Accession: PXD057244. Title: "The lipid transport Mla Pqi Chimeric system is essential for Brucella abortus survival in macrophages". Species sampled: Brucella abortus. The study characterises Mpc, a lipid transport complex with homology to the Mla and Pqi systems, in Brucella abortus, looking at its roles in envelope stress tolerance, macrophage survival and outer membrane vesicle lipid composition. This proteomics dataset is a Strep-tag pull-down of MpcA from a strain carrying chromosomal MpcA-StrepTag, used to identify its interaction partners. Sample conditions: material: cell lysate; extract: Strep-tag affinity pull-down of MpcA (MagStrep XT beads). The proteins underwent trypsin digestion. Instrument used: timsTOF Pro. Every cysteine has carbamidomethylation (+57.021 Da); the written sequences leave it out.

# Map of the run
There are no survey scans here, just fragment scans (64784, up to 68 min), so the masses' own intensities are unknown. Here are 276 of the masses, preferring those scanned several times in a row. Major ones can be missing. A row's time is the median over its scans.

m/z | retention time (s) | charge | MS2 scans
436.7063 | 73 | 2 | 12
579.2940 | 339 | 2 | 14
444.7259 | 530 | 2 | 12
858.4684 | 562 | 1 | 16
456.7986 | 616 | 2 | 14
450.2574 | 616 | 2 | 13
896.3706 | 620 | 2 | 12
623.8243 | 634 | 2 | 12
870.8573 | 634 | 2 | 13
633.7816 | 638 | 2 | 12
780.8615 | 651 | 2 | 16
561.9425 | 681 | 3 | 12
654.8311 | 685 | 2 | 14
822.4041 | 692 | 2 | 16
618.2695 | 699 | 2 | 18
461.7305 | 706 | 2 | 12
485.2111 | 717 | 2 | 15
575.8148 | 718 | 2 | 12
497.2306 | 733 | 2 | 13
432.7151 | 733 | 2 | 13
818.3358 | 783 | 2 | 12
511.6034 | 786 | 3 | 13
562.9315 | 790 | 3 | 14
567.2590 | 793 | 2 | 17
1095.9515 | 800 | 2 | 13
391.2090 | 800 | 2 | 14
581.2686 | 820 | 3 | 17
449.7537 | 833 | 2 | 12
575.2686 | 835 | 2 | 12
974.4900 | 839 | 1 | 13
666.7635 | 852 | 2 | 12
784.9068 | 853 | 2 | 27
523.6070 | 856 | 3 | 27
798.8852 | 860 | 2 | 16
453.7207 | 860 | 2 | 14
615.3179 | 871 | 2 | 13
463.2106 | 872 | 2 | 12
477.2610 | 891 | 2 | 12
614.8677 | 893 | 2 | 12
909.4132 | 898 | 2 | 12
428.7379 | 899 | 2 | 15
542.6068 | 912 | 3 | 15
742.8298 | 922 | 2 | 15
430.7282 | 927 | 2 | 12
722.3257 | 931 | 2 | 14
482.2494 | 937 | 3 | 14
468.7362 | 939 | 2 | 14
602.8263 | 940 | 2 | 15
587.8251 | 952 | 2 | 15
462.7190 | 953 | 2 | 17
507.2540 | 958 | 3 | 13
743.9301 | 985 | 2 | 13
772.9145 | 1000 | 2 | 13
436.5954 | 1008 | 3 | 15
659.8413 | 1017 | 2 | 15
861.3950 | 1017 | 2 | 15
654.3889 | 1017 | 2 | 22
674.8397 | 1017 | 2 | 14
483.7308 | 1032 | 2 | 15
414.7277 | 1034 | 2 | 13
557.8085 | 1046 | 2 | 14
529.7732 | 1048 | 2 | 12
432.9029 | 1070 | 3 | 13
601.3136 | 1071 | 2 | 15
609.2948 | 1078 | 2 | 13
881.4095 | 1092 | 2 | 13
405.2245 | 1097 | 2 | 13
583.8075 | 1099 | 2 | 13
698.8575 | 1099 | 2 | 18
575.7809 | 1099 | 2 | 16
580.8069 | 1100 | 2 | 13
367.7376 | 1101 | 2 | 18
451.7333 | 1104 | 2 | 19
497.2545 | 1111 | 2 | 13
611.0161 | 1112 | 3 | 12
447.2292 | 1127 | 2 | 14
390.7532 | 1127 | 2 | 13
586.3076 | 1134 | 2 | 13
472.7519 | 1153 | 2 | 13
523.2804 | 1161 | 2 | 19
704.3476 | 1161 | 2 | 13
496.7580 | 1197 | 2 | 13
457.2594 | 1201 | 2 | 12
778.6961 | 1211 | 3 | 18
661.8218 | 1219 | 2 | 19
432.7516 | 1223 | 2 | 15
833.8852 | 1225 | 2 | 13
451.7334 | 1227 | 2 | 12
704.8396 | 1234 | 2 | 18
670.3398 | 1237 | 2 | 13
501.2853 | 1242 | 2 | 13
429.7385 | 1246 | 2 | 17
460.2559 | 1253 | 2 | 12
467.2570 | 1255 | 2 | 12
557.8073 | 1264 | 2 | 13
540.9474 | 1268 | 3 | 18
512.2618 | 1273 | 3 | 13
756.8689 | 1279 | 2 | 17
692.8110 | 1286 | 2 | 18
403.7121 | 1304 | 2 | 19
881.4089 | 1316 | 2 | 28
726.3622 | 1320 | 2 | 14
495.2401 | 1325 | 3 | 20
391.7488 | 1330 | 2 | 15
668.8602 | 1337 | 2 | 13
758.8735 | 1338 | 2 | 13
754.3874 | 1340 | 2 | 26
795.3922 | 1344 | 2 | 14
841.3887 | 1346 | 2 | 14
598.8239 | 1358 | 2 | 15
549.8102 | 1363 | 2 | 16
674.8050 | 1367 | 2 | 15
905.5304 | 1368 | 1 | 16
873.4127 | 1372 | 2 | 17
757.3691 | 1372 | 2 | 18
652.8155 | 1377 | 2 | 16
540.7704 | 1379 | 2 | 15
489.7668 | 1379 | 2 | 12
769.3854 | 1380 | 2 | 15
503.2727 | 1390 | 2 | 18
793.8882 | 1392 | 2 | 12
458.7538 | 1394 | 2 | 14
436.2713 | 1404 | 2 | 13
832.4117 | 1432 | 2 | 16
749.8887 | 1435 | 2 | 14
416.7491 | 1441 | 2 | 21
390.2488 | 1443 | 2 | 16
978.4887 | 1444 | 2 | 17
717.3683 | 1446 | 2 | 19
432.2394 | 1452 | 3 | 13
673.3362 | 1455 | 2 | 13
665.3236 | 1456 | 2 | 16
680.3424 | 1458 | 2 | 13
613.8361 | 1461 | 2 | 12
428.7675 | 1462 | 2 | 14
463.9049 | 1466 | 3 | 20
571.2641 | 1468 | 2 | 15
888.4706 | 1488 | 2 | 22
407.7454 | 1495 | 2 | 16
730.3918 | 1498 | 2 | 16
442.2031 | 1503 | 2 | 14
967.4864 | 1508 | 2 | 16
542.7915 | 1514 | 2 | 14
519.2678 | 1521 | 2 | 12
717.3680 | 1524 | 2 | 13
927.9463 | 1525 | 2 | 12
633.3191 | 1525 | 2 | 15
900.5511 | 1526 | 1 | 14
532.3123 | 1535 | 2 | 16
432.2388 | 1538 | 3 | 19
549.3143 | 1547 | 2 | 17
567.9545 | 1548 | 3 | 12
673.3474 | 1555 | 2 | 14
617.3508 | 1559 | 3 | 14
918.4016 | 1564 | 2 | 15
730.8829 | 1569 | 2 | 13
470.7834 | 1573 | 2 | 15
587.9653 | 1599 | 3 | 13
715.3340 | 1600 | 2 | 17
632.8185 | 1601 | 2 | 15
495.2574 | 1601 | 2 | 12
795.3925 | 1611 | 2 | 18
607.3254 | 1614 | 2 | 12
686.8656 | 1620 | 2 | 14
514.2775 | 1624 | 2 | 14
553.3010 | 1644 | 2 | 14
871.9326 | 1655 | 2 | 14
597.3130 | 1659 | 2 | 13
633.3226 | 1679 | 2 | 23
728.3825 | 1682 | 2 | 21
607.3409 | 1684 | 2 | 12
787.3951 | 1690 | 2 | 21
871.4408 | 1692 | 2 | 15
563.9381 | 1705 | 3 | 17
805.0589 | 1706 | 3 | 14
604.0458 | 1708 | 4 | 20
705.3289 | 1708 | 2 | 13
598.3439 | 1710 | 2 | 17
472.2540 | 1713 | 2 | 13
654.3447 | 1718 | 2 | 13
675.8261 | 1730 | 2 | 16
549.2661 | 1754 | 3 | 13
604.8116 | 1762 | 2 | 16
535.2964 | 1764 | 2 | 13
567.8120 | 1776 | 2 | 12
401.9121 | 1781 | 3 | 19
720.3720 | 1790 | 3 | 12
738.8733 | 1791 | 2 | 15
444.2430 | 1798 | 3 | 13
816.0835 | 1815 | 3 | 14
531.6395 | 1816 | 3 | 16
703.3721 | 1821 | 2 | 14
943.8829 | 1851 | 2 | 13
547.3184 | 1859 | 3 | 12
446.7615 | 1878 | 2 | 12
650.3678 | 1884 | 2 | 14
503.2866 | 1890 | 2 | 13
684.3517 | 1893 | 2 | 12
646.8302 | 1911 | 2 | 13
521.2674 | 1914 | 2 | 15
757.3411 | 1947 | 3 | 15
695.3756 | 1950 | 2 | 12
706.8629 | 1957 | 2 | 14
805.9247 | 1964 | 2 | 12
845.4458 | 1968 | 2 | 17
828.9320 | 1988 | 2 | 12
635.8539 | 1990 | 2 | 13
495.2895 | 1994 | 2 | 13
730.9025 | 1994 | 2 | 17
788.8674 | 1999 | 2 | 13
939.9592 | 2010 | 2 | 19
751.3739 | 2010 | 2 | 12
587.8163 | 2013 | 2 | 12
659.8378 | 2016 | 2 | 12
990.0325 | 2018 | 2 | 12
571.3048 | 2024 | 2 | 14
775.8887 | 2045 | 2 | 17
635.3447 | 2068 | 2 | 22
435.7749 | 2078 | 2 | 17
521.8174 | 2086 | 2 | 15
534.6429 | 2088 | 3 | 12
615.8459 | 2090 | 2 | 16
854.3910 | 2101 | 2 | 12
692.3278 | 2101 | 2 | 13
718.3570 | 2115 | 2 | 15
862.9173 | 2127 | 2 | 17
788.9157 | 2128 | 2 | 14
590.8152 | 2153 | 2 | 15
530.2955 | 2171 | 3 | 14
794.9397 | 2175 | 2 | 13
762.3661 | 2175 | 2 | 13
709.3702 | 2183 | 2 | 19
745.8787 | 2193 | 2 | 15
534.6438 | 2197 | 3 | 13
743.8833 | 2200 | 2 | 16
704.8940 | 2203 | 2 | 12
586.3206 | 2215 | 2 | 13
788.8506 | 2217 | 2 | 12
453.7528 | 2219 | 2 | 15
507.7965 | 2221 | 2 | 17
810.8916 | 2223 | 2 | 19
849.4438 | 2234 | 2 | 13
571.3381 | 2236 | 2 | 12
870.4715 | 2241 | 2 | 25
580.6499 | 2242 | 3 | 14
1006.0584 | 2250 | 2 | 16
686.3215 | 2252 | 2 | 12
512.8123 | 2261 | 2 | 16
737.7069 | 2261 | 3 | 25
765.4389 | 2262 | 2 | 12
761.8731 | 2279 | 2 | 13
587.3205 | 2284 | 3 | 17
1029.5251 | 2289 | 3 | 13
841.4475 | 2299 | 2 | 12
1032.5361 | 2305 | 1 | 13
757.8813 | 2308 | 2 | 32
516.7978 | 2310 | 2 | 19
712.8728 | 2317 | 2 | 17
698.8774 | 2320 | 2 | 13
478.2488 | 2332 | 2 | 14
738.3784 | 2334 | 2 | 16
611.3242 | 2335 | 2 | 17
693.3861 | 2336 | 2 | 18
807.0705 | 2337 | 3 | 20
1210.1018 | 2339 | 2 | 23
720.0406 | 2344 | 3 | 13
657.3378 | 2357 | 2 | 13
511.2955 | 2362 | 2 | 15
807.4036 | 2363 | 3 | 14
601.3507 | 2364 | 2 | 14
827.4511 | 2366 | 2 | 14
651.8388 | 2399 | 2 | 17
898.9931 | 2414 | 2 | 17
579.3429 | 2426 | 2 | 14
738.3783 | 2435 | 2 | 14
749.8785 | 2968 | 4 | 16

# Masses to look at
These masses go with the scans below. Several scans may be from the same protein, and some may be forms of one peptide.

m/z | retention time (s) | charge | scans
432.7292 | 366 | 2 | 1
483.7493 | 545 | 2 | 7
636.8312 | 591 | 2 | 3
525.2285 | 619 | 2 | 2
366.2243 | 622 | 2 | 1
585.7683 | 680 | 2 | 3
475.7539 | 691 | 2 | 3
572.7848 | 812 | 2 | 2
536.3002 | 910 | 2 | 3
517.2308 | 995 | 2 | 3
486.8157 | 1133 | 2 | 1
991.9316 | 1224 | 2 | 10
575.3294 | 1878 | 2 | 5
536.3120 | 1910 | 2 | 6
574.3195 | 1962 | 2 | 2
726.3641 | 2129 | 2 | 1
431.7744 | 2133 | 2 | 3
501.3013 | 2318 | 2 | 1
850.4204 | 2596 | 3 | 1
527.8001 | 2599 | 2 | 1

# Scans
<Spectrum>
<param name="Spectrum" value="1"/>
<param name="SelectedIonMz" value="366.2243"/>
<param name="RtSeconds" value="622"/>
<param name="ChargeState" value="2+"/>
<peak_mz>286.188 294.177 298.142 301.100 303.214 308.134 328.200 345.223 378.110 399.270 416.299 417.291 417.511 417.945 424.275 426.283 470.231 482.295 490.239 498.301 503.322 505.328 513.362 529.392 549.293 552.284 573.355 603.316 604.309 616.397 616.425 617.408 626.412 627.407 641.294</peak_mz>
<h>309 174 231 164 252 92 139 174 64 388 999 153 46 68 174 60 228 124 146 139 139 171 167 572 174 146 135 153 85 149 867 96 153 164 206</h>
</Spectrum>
Ions assigned: no ion series assigned
Shortlist: no peptide assigned

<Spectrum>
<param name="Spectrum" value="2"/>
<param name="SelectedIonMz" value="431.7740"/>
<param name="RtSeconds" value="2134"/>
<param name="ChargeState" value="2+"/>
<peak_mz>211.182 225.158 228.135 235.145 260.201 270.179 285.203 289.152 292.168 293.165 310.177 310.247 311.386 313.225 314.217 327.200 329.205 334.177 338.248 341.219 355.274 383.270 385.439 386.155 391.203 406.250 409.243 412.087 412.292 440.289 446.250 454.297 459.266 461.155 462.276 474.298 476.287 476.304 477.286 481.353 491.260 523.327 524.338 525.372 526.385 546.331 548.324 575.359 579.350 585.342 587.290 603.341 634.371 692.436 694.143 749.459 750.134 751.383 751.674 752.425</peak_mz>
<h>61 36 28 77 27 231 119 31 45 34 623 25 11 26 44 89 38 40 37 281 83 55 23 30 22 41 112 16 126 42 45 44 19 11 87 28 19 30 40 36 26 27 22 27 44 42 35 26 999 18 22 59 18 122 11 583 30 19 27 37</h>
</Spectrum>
Ions assigned: 310.177 [y2 +YK] | 409.243 [y3 +V] | 579.350 [y5 +GL] | 692.436 [y6 +I] | 749.459 [y7 +G] | 341.219 [b4] | 454.297 [b5 +L] | 292.168 [y2-H2O] | 313.225 [a4] | 228.135 [int GIG]
Shortlist:
1) LGIGLVYK (confidence 99%)

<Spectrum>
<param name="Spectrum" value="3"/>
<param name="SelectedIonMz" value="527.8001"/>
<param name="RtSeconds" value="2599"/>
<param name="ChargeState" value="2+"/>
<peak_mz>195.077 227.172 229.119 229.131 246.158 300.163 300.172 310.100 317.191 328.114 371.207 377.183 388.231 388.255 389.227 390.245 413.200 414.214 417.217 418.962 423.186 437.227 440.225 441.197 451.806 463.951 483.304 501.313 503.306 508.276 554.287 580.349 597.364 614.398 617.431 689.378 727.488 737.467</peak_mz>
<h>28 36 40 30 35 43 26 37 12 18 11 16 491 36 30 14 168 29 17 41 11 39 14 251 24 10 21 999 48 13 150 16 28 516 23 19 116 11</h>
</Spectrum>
Ions assigned: 246.158 [y2 +AR] | 317.191 [y3 +A] | 388.231 [y4 +A] | 501.313 [y5 +I] | 614.398 [y6 +L] | 727.488 [y7 +L] | 328.114 [b3 +(-17.03)-QTD] | 441.197 [b4 +L] | 554.287 [b5 +L] | 229.131 [y2-NH3] | 300.163 [y3-NH3] | 371.207 [y4-NH3] | 597.364 [y6-NH3] | 195.077 [b2-H2O] | 310.100 [b3-H2O] | 423.186 [b4-H2O] | 413.200 [a4] | 229.119 [int DL]
Shortlist:
1) (-17.03)-QTDLLIAAAR (confidence 99%)

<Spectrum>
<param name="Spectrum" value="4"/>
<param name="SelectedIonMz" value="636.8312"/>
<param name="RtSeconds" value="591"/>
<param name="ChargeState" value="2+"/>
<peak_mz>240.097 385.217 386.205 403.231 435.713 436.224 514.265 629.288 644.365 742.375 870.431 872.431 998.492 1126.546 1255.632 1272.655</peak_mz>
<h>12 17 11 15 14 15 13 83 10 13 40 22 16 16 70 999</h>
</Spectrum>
Ions assigned: no ion series assigned
Shortlist: unknown

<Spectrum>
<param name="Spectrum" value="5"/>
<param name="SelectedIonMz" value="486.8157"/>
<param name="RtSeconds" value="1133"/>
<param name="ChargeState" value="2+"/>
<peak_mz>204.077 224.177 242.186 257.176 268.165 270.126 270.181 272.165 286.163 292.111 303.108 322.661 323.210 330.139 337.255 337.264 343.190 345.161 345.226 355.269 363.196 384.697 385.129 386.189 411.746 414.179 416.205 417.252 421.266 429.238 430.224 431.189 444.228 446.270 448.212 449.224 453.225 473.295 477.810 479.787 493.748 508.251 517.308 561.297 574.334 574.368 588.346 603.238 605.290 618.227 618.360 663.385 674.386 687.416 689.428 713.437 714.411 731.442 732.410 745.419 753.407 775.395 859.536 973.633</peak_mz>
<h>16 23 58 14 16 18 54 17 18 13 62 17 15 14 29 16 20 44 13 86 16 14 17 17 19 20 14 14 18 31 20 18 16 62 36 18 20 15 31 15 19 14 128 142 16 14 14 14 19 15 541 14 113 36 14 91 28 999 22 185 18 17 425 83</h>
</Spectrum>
Ions assigned: 345.226 [y3 +AVR] | 446.270 [y4 +T] | 517.308 [y5 +A] | 618.360 [y6 +T] | 731.442 [y7 +L] | 859.536 [y8 +K] | 242.186 [b2 +IK] | 355.269 [b3 +L] | 429.238 [y4-NH3] | 713.437 [y7-H2O] | 714.411 [y7-NH3] | 421.266 [y8-H2O^2+] | 224.177 [b2-H2O] | 337.264 [b3-H2O] | 477.810 [precursor-H2O^2+]
Shortlist:
1) IKLTATAVR (confidence 99%)

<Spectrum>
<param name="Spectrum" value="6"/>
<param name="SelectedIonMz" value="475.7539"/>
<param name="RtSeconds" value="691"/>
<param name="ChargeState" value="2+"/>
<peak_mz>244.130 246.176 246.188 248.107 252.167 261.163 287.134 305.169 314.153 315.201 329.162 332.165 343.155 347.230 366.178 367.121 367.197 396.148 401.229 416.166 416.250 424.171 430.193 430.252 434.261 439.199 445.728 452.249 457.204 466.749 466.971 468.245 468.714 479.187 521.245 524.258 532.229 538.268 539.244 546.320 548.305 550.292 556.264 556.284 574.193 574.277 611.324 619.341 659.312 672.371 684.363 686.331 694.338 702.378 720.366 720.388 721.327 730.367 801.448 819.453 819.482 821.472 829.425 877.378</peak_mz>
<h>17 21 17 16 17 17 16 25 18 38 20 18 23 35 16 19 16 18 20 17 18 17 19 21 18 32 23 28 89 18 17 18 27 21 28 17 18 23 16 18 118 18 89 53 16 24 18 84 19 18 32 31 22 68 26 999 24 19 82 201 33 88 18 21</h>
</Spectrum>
Ions assigned: 347.230 [y3 +TVK] | 434.261 [y4 +S] | 548.305 [y5 +N] | 619.341 [y6 +A] | 720.388 [y7 +T] | 819.453 [y8 +V] | 332.165 [b3 +MVT] | 416.250 [y4-H2O] | 702.378 [y7-H2O] | 801.448 [y8-H2O] | 401.229 [y8-H2O^2+] | 314.153 [b3-H2O] | 466.749 [precursor-H2O^2+] | 287.134 [int TAN]
Shortlist:
1) MVTANSTVK (confidence 99%)

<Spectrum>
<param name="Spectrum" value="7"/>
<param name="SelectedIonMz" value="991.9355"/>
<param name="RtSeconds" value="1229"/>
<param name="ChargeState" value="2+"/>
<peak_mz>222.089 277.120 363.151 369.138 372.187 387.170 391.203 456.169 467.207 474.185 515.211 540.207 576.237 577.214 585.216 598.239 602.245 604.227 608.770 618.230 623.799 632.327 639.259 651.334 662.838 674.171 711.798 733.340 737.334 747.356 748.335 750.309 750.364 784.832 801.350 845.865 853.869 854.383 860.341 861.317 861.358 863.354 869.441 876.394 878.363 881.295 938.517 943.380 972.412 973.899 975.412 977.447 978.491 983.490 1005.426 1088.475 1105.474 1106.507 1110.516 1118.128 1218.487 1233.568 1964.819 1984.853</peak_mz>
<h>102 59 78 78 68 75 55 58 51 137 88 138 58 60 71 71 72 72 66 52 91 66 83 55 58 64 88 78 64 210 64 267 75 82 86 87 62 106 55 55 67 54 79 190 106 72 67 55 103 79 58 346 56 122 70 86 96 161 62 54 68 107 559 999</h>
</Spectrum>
Ions assigned: no ion series assigned
Shortlist: no reliable match
Seems to contain ions of: FQSEEQQQTEDELQDK, 2+, precursor 991.43. Ions: 632.327 [y5] | 747.356 [y6] | 876.394 [y7] | 977.447 [y8] | 1005.426 [b8] | 1233.568 [y10]

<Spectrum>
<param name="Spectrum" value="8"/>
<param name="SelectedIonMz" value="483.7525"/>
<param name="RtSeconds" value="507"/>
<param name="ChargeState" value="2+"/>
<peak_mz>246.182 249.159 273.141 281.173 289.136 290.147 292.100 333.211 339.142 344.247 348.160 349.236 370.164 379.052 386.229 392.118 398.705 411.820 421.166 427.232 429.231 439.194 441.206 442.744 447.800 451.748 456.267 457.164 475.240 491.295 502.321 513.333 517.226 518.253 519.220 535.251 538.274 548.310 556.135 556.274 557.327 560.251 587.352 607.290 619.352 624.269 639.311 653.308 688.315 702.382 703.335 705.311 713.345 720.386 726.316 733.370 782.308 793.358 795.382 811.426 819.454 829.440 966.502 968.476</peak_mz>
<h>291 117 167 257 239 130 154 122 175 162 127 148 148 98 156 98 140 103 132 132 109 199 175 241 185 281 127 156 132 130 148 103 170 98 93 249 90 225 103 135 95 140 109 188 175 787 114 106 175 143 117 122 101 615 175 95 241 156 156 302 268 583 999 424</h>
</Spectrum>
Relative to scan 6, the neutral mass is about 16.00 Da heavier. Shared peaks include scan 6's y5, y6, y7 and y8. Shifted by that mass: that scan's b3 to 348.160.
Ions assigned: 246.182 [y2 +VK] | 548.310 [y5 +NST] | 619.352 [y6 +A] | 720.386 [y7 +T] | 819.454 [y8 +V] | 348.160 [b3 +M(+15.99)VT] | 702.382 [y7-H2O] | 556.274 [b6-CH4SO] | 475.240 [precursor-NH3^2+] | 966.502 [precursor]
Shortlist:
1) M(+15.99)VTANSTVK (confidence 98%)

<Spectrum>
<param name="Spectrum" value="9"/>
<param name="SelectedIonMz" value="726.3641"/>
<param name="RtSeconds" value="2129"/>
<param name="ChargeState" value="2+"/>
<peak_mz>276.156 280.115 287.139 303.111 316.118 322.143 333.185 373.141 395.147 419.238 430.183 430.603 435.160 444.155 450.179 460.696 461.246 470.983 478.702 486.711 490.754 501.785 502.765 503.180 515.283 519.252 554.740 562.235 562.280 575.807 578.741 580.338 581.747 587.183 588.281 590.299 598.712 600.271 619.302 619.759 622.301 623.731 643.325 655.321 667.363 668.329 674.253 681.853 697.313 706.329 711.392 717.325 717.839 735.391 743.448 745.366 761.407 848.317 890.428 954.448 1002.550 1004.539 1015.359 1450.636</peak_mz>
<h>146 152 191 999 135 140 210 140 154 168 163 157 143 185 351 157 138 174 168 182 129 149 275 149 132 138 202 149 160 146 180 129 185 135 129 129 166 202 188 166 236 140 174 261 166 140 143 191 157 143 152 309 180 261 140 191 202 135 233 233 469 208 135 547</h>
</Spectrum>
Ions assigned: 276.156 [y2 +EK] | 622.301 [y6] | 735.391 [y7 +I] | 1002.550 [y10 +PGI] | 501.785 [y10^2+] | 655.321 [y12^2+ +CF] | 303.111 [b3 +AAC] | 450.179 [b4 +F] | 717.325 [b7 +PGI] | 681.853 [y13-H2O^2+] | 717.839 [precursor-NH3^2+]
Shortlist:
1) AACFPGIIATSSEK (confidence 90%)

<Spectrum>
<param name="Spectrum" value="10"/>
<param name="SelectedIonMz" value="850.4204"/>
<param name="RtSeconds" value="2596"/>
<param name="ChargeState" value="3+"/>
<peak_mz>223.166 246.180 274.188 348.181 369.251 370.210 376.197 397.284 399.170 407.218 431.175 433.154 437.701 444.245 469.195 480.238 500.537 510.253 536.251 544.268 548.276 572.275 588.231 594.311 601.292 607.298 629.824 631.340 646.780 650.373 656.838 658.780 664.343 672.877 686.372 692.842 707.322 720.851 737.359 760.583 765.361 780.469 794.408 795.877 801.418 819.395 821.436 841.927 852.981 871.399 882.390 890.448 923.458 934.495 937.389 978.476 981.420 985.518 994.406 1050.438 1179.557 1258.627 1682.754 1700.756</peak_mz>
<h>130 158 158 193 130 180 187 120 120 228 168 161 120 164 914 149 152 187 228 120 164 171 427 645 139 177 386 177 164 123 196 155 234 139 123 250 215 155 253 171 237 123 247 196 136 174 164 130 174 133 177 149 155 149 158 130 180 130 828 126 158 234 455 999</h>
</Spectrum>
Ions assigned: 937.389 [y7] | 469.195 [y7^2+] | 994.406 [y8 +G] | 370.210 [b4] | 819.395 [b8] | 1258.627 [b13] | 601.292 [b6-NH3]
Shortlist:
1) VGNVTFSNSAPLALIAGPCQM(+15.99)ETR (confidence 60%)

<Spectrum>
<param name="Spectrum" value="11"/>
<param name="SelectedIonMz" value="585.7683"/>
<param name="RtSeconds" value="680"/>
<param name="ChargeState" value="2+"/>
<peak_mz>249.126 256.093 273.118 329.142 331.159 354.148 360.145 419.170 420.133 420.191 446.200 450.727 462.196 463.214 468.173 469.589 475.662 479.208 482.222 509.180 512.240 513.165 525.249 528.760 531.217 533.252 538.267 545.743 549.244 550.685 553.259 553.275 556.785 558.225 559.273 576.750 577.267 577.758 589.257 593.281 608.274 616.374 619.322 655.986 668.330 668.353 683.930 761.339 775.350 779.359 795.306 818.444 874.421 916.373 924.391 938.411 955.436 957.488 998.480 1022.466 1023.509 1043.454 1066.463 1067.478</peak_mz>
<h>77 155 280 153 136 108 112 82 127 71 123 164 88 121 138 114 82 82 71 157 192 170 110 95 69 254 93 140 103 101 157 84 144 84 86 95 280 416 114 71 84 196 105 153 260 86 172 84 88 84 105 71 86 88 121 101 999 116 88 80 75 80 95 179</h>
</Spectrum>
Ions assigned: 482.222 [y4] | 668.330 [y6 +VS] | 955.436 [y9 +GTE] | 273.118 [b3 +SQG] | 779.359 [y7-H2O] | 938.411 [y9-NH3] | 1066.463 [y10-NH3] | 533.252 [y10-H2O^2+] | 256.093 [b3-NH3]
Shortlist:
1) SQGTEVSYGDK (confidence 90%)

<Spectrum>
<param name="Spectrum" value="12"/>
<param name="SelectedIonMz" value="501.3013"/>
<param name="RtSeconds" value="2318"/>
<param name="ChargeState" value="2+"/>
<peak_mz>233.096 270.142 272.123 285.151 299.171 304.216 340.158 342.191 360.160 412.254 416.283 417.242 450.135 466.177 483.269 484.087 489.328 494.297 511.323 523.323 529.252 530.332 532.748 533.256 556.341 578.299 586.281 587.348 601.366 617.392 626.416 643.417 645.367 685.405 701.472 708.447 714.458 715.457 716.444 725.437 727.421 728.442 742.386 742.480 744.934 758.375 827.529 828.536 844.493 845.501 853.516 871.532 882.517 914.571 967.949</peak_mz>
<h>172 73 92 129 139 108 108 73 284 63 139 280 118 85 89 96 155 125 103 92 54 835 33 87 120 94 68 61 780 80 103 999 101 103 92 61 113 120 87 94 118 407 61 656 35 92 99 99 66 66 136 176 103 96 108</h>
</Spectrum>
Ions assigned: 416.283 [y4] | 601.366 [y6 +NA] | 714.458 [y7 +I] | 827.529 [y8 +L] | 914.571 [y9 +S] | 270.142 [b3-H2O] | 828.536 [y8 isotope]
Shortlist:
1) SSLINALVGK (confidence 90%)
Probably mixed in: MEVILLER, 2+, precursor 501.78. Ions: 360.160 [b3] | 417.242 [y3] | 530.332 [y4] | 643.417 [y5] | 742.480 [y6]

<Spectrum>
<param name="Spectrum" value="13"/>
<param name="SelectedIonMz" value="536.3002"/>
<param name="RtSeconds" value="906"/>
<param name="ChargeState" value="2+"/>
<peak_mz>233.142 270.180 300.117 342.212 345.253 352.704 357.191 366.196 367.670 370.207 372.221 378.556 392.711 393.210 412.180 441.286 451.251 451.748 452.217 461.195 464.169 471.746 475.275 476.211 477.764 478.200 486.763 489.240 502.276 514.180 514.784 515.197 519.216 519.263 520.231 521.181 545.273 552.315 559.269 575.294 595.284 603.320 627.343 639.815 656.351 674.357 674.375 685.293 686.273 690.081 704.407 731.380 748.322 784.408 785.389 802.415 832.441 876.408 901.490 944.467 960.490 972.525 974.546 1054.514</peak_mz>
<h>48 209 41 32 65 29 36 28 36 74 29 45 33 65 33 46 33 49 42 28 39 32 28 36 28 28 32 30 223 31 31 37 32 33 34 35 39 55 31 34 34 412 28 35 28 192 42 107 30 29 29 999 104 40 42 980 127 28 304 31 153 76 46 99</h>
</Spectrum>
Ions assigned: 502.276 [y5] | 603.320 [y6 +T] | 674.357 [y7 +A] | 731.380 [y8 +G] | 366.196 [y8^2+] | 802.415 [y9 +A] | 901.490 [y10 +V] | 451.251 [y10^2+] | 972.525 [y11 +A] | 486.763 [y11^2+] | 270.180 [b3 +VAV] | 627.343 [b8] | 656.351 [y7-H2O] | 357.191 [y8-H2O^2+] | 784.408 [y9-H2O] | 785.389 [y9-NH3] | 392.711 [y9-H2O^2+] | 477.764 [y11-H2O^2+] | 552.315 [b7-H2O]
Shortlist:
1) VAVAGATGNVGR (confidence 99%)

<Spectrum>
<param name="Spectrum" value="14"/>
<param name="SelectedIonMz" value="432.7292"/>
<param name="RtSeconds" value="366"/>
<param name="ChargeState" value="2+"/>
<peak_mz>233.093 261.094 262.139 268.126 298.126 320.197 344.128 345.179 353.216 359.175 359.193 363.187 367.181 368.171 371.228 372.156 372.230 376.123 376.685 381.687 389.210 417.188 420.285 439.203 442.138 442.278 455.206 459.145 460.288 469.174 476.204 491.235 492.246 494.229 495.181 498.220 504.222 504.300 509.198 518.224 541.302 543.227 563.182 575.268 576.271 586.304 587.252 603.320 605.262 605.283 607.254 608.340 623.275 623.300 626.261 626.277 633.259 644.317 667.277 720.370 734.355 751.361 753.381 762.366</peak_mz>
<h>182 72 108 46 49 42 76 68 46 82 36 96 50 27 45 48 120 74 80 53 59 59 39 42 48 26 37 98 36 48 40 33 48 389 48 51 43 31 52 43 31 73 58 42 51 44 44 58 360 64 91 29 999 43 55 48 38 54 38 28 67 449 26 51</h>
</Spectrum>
Ions assigned: 262.139 [y2 +DK] | 363.187 [y3 +T] | 494.229 [y4 +M] | 623.275 [y5 +E] | 751.361 [y6 +K] | 371.228 [b3 +LKE] | 603.320 [b5 +MT] | 345.179 [y3-H2O] | 605.262 [y5-H2O] | 367.181 [y6-H2O^2+] | 353.216 [b3-H2O] | 233.093 [int MT]
Shortlist:
1) LKEMTDK (confidence 99%)

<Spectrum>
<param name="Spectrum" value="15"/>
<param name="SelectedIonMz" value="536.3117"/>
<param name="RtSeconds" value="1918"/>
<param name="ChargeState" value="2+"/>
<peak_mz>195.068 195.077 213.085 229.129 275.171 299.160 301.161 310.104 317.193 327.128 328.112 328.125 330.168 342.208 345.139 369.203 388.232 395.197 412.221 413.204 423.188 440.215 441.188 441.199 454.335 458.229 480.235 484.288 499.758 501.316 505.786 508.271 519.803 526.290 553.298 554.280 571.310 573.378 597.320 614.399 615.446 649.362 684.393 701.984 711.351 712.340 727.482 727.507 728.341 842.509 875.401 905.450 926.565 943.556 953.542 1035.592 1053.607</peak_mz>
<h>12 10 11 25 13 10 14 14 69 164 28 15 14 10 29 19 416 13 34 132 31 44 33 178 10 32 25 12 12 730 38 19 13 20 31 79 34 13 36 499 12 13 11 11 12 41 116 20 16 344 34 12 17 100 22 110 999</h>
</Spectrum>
Compared with scan 3, the neutral mass is about 17.02 Da heavier. Shared peaks include scan 3's y3, y4, y5, y6 and y7. Shifted by that mass: scan 3's b3 to 345.139, b4 to 458.229, b5 to 571.310.
Ions assigned: 317.193 [y3 +AAR] | 388.232 [y4 +A] | 501.316 [y5 +I] | 614.399 [y6 +L] | 727.482 [y7 +L] | 842.509 [y8 +D] | 943.556 [y9 +T] | 345.139 [b3 +QTD] | 458.229 [b4 +L] | 571.310 [b5 +L] | 684.393 [b6 +I] | 229.129 [y2-NH3] | 484.288 [y5-NH3] | 213.085 [b2-NH3] | 327.128 [b3-H2O] | 328.112 [b3-NH3] | 440.215 [b4-H2O] | 441.199 [b4-NH3] | 553.298 [b5-H2O] | 554.280 [b5-NH3] | 330.168 [int TDL]
Shortlist:
1) QTDLLIAAAR (confidence 99%)

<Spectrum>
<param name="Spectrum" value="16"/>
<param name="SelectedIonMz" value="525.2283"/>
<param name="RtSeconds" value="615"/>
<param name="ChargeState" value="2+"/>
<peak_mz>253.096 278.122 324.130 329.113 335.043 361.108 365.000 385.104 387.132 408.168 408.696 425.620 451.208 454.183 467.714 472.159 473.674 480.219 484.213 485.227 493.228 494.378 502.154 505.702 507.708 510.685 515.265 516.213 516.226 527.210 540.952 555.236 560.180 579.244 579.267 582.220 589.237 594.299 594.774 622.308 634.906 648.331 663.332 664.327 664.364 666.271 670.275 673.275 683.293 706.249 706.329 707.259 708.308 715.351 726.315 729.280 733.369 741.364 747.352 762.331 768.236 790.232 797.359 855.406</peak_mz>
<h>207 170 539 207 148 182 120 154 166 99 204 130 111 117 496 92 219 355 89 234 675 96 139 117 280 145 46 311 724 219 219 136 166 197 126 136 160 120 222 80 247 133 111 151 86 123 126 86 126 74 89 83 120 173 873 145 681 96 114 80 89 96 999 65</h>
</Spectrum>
Ions assigned: 579.267 [y5] | 726.315 [y6 +F] | 797.359 [y7 +A] | 467.714 [y8^2+ +H] | 253.096 [b2 +DH] | 324.130 [b3 +A] | 708.308 [y6-H2O] | 582.220 [b5-H2O] | 729.280 [b6-H2O] | 493.228 [precursor-CH4SO^2+] | 516.226 [precursor-H2O^2+]
Shortlist:
1) DHAFEM(+15.99)AGR (confidence 99%)

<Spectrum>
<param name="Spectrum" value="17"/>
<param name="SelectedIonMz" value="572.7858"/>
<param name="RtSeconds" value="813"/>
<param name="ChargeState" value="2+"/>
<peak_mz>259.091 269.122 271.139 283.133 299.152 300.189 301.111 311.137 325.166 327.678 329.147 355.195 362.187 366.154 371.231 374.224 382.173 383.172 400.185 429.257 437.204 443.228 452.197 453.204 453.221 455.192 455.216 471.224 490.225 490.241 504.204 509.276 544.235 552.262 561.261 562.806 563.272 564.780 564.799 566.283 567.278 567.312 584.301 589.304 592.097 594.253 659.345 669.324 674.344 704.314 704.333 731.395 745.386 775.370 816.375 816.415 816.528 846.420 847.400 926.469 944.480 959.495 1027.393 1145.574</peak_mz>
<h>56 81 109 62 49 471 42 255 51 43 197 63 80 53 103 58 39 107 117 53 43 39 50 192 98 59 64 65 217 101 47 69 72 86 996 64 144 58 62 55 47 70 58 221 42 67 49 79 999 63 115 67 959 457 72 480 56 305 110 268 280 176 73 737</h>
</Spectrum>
Ions assigned: 490.225 [y4] | 561.261 [y5 +A] | 674.344 [y6 +L] | 745.386 [y7 +A] | 816.415 [y8 +A] | 944.480 [y9 +Q] | 329.147 [b3 +EAQ] | 400.185 [b4 +A] | 471.224 [b5 +A] | 584.301 [b6 +L] | 544.235 [y5-NH3] | 926.469 [y9-H2O] | 311.137 [b3-H2O] | 382.173 [b4-H2O] | 453.204 [b5-H2O] | 566.283 [b6-H2O] | 567.278 [b6-NH3] | 443.228 [a5] | 259.091 [int EE] | 271.139 [int AQA]
Shortlist:
1) EAQAALAEEGR (confidence 99%)

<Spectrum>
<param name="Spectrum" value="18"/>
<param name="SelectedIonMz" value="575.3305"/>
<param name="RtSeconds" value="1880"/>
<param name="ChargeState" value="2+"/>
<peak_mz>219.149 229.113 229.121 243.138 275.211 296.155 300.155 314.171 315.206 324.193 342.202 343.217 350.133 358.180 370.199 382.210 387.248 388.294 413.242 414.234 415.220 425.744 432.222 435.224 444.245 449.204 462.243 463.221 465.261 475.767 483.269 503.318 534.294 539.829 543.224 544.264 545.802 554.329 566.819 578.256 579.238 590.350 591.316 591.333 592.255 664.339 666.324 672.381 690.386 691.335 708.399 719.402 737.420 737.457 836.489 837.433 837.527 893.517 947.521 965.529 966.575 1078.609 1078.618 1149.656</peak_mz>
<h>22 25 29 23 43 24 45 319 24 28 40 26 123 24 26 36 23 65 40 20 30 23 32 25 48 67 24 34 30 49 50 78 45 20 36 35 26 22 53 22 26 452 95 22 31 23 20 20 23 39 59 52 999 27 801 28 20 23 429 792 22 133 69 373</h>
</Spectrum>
Ions assigned: 275.211 [y2 +KK] | 388.294 [y3 +L] | 503.318 [y4 +D] | 590.350 [y5 +S] | 737.420 [y6 +F] | 836.489 [y7 +V] | 965.529 [y8 +E] | 483.269 [y8^2+] | 1078.618 [y9 +L] | 314.171 [b3 +ALE] | 413.242 [b4 +V] | 719.402 [y6-H2O] | 947.521 [y8-H2O] | 566.819 [precursor-NH3^2+] | 1149.656 [precursor] | 324.193 [int LEV-H2O] | 342.202 [int LEV] | 350.133 [int FSD] | 444.245 [int SDLK] | 449.204 [int VFSD] | 463.221 [int EVFS]
Shortlist:
1) ALEVFSDLKK (confidence 99%)

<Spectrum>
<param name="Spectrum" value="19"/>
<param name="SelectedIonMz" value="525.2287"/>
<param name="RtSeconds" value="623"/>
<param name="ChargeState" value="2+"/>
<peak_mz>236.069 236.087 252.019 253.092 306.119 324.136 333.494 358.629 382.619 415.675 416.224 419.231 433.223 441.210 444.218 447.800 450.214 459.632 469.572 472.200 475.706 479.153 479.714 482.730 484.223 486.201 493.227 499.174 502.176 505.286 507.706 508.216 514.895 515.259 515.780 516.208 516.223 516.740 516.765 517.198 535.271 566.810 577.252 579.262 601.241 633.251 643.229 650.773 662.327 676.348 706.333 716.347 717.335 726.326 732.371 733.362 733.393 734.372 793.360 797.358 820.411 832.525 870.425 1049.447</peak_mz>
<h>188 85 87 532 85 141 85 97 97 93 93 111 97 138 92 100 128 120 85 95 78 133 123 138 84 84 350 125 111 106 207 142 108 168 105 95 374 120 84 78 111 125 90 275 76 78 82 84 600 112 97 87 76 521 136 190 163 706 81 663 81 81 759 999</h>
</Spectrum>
The same precursor as scan 16 and at about the same time. The peaks in common include that scan's b2, b3, y5, y6 and y7.
Ions assigned: 450.214 [y4] | 579.262 [y5 +E] | 726.326 [y6 +F] | 797.358 [y7 +A] | 253.092 [b2 +DH] | 324.136 [b3 +A] | 515.259 [y5-CH4SO] | 662.327 [y6-CH4SO] | 733.362 [y7-CH4SO] | 870.425 [y8-CH4SO] | 306.119 [b3-H2O] | 493.227 [precursor-CH4SO^2+] | 516.223 [precursor-H2O^2+] | 1049.447 [precursor]
Shortlist:
1) DHAFEM(+15.99)AGR (confidence 99%)

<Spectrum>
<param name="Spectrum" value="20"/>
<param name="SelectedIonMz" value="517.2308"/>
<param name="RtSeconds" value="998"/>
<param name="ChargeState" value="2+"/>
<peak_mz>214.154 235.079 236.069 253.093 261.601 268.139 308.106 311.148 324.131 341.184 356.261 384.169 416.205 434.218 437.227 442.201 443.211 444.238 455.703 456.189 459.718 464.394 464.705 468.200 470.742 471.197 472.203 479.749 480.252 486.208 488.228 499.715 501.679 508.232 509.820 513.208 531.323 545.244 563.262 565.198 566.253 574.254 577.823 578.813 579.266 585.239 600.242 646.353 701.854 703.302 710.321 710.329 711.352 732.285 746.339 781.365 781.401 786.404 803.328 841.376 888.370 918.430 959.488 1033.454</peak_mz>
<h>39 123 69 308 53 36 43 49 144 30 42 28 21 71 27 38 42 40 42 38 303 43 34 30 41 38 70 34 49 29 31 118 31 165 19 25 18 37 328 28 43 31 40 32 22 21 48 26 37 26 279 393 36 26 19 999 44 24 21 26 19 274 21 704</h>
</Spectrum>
Relative to scan 16, this peptide measures about 15.99 Da lighter. The peaks in common include that scan's b2 and b3. Shifted by that mass, divided by the ion's charge: that scan's y5 to 563.262, y6 to 710.329, y7 to 781.365, y8^2+ to 459.718.
Ions assigned: 434.218 [y4] | 563.262 [y5 +E] | 710.329 [y6 +F] | 781.365 [y7 +A] | 918.430 [y8 +H] | 459.718 [y8^2+] | 253.093 [b2 +DH] | 324.131 [b3 +A] | 471.197 [b4 +F] | 600.242 [b5 +E] | 416.205 [y4-H2O] | 1033.454 [precursor]
Shortlist:
1) DHAFEMAGR (confidence 99%)

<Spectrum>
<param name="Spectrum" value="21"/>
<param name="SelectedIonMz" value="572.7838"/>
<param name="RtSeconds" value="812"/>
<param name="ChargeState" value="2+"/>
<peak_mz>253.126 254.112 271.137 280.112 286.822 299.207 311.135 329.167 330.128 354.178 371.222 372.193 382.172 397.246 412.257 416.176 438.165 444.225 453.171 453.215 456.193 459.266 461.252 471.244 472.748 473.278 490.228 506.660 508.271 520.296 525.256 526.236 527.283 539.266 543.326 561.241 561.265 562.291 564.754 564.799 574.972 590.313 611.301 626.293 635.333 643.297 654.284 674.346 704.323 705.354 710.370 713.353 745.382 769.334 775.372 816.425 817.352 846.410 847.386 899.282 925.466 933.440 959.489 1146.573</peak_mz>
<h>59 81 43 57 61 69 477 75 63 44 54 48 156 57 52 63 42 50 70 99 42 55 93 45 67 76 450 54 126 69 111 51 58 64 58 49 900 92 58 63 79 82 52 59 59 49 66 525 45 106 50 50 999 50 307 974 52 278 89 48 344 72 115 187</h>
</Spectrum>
Same precursor as scan 17 and at about the same time. Recurring here: that scan's y4, y5, y6, y7 and y8.
Ions assigned: 490.228 [y4] | 561.265 [y5 +A] | 674.346 [y6 +L] | 745.382 [y7 +A] | 816.425 [y8 +A] | 472.748 [y9^2+ +Q] | 508.271 [y10^2+ +A] | 329.167 [y6-NH3^2+] | 311.135 [b3-H2O] | 382.172 [b4-H2O] | 453.215 [b5-H2O]
Shortlist:
1) EAQAALAEEGR (confidence 99%)

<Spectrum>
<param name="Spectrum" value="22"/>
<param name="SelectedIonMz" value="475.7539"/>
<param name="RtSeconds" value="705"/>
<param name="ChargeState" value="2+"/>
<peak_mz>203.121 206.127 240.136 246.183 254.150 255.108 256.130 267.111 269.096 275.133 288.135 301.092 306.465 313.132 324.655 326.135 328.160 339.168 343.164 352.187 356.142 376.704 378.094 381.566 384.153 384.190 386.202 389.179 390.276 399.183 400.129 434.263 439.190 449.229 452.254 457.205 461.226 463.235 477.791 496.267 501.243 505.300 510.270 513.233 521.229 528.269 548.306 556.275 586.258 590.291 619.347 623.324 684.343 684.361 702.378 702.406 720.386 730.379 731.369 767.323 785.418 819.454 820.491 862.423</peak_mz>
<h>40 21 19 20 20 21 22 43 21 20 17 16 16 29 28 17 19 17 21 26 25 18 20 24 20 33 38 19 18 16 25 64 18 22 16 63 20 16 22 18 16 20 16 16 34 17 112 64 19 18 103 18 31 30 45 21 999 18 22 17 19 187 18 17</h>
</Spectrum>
Same precursor as scan 6 and at about the same time. Recurring here: that scan's y4, y5, y6, y7 and y8.
Ions assigned: 246.183 [y2 +VK] | 434.263 [y4 +ST] | 548.306 [y5 +N] | 619.347 [y6 +A] | 720.386 [y7 +T] | 819.454 [y8 +V] | 702.378 [y7-H2O] | 352.187 [y7-NH3^2+] | 586.258 [b6-H2O] | 203.121 [a2] | 386.202 [int VTAN]
Shortlist:
1) MVTANSTVK (confidence 99%)

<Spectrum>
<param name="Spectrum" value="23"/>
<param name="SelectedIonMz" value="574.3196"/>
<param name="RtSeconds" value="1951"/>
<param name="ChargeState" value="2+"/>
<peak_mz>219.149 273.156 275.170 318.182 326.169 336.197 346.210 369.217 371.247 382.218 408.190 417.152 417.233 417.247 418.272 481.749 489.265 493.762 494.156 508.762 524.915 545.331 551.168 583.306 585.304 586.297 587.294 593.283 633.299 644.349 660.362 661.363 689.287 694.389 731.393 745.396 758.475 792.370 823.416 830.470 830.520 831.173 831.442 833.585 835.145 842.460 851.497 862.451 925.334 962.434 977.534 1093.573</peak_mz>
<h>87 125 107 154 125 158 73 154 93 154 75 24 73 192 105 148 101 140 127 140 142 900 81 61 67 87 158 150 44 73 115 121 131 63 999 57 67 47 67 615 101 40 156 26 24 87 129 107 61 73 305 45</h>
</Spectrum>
Ions assigned: 545.331 [y5] | 660.362 [y6 +D] | 731.393 [y7 +A] | 830.470 [y8 +V] | 977.534 [y9 +F] | 489.265 [y9^2+] | 318.182 [b3 +AVF] | 417.247 [b4 +V] | 585.304 [b6-H2O] | 326.169 [int DPI]
Shortlist:
1) AVFVADPISTK (confidence 99%)

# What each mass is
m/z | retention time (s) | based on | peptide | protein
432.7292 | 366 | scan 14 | LKEMTDK | kdsA
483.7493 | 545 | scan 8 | M(+15.99)VTANSTVK | kdsA
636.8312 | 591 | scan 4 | no label | -
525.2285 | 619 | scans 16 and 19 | DHAFEM(+15.99)AGR | kdsA
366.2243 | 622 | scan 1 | no label | -
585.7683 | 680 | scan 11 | SQGTEVSYGDK | asd
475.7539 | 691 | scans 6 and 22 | MVTANSTVK | kdsA
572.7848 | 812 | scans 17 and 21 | EAQAALAEEGR | engB
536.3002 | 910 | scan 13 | VAVAGATGNVGR | asd
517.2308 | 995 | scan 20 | DHAFEMAGR | kdsA
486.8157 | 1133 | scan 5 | IKLTATAVR | asd
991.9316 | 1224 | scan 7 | no label | -
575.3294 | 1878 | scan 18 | ALEVFSDLKK | kdsA
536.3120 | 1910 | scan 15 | QTDLLIAAAR | kdsA
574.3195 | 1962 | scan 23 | AVFVADPISTK | asd
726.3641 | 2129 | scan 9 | AACFPGIIATSSEK | engB
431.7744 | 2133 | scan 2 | LGIGLVYK | kdsA
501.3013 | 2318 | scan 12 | SSLINALVGK | engB
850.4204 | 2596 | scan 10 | VGNVTFSNSAPLALIAGPCQM(+15.99)ETR (uncertain) | kdsA, if the peptide is right
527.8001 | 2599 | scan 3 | (-17.03)-QTDLLIAAAR | kdsA

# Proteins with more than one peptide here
- Scans 2, 3, 6, 8, 14, 15, 16, 18, 19, 20 and 22: 6 peptides of 2-dehydro-3-deoxyphosphooctonate aldolase (kdsA, Q57D06). These scans cover residues 1-9, 34-57, 79-88 and 123-132 of its 277 residues. Scan 10 may belong here too.
- Scans 5, 11, 13 and 23: 4 peptides of Aspartate-semialdehyde dehydrogenase (asd, Q579A8). These scans cover residues 5-16, 40-50, 176-186 and 227-235 of its 344 residues.
- Scans 9, 12, 17 and 21: 3 peptides of Probable GTP-binding protein EngB (engB, Q576T9). These scans cover residues 23-33, 71-80 and 210-223 of its 241 residues.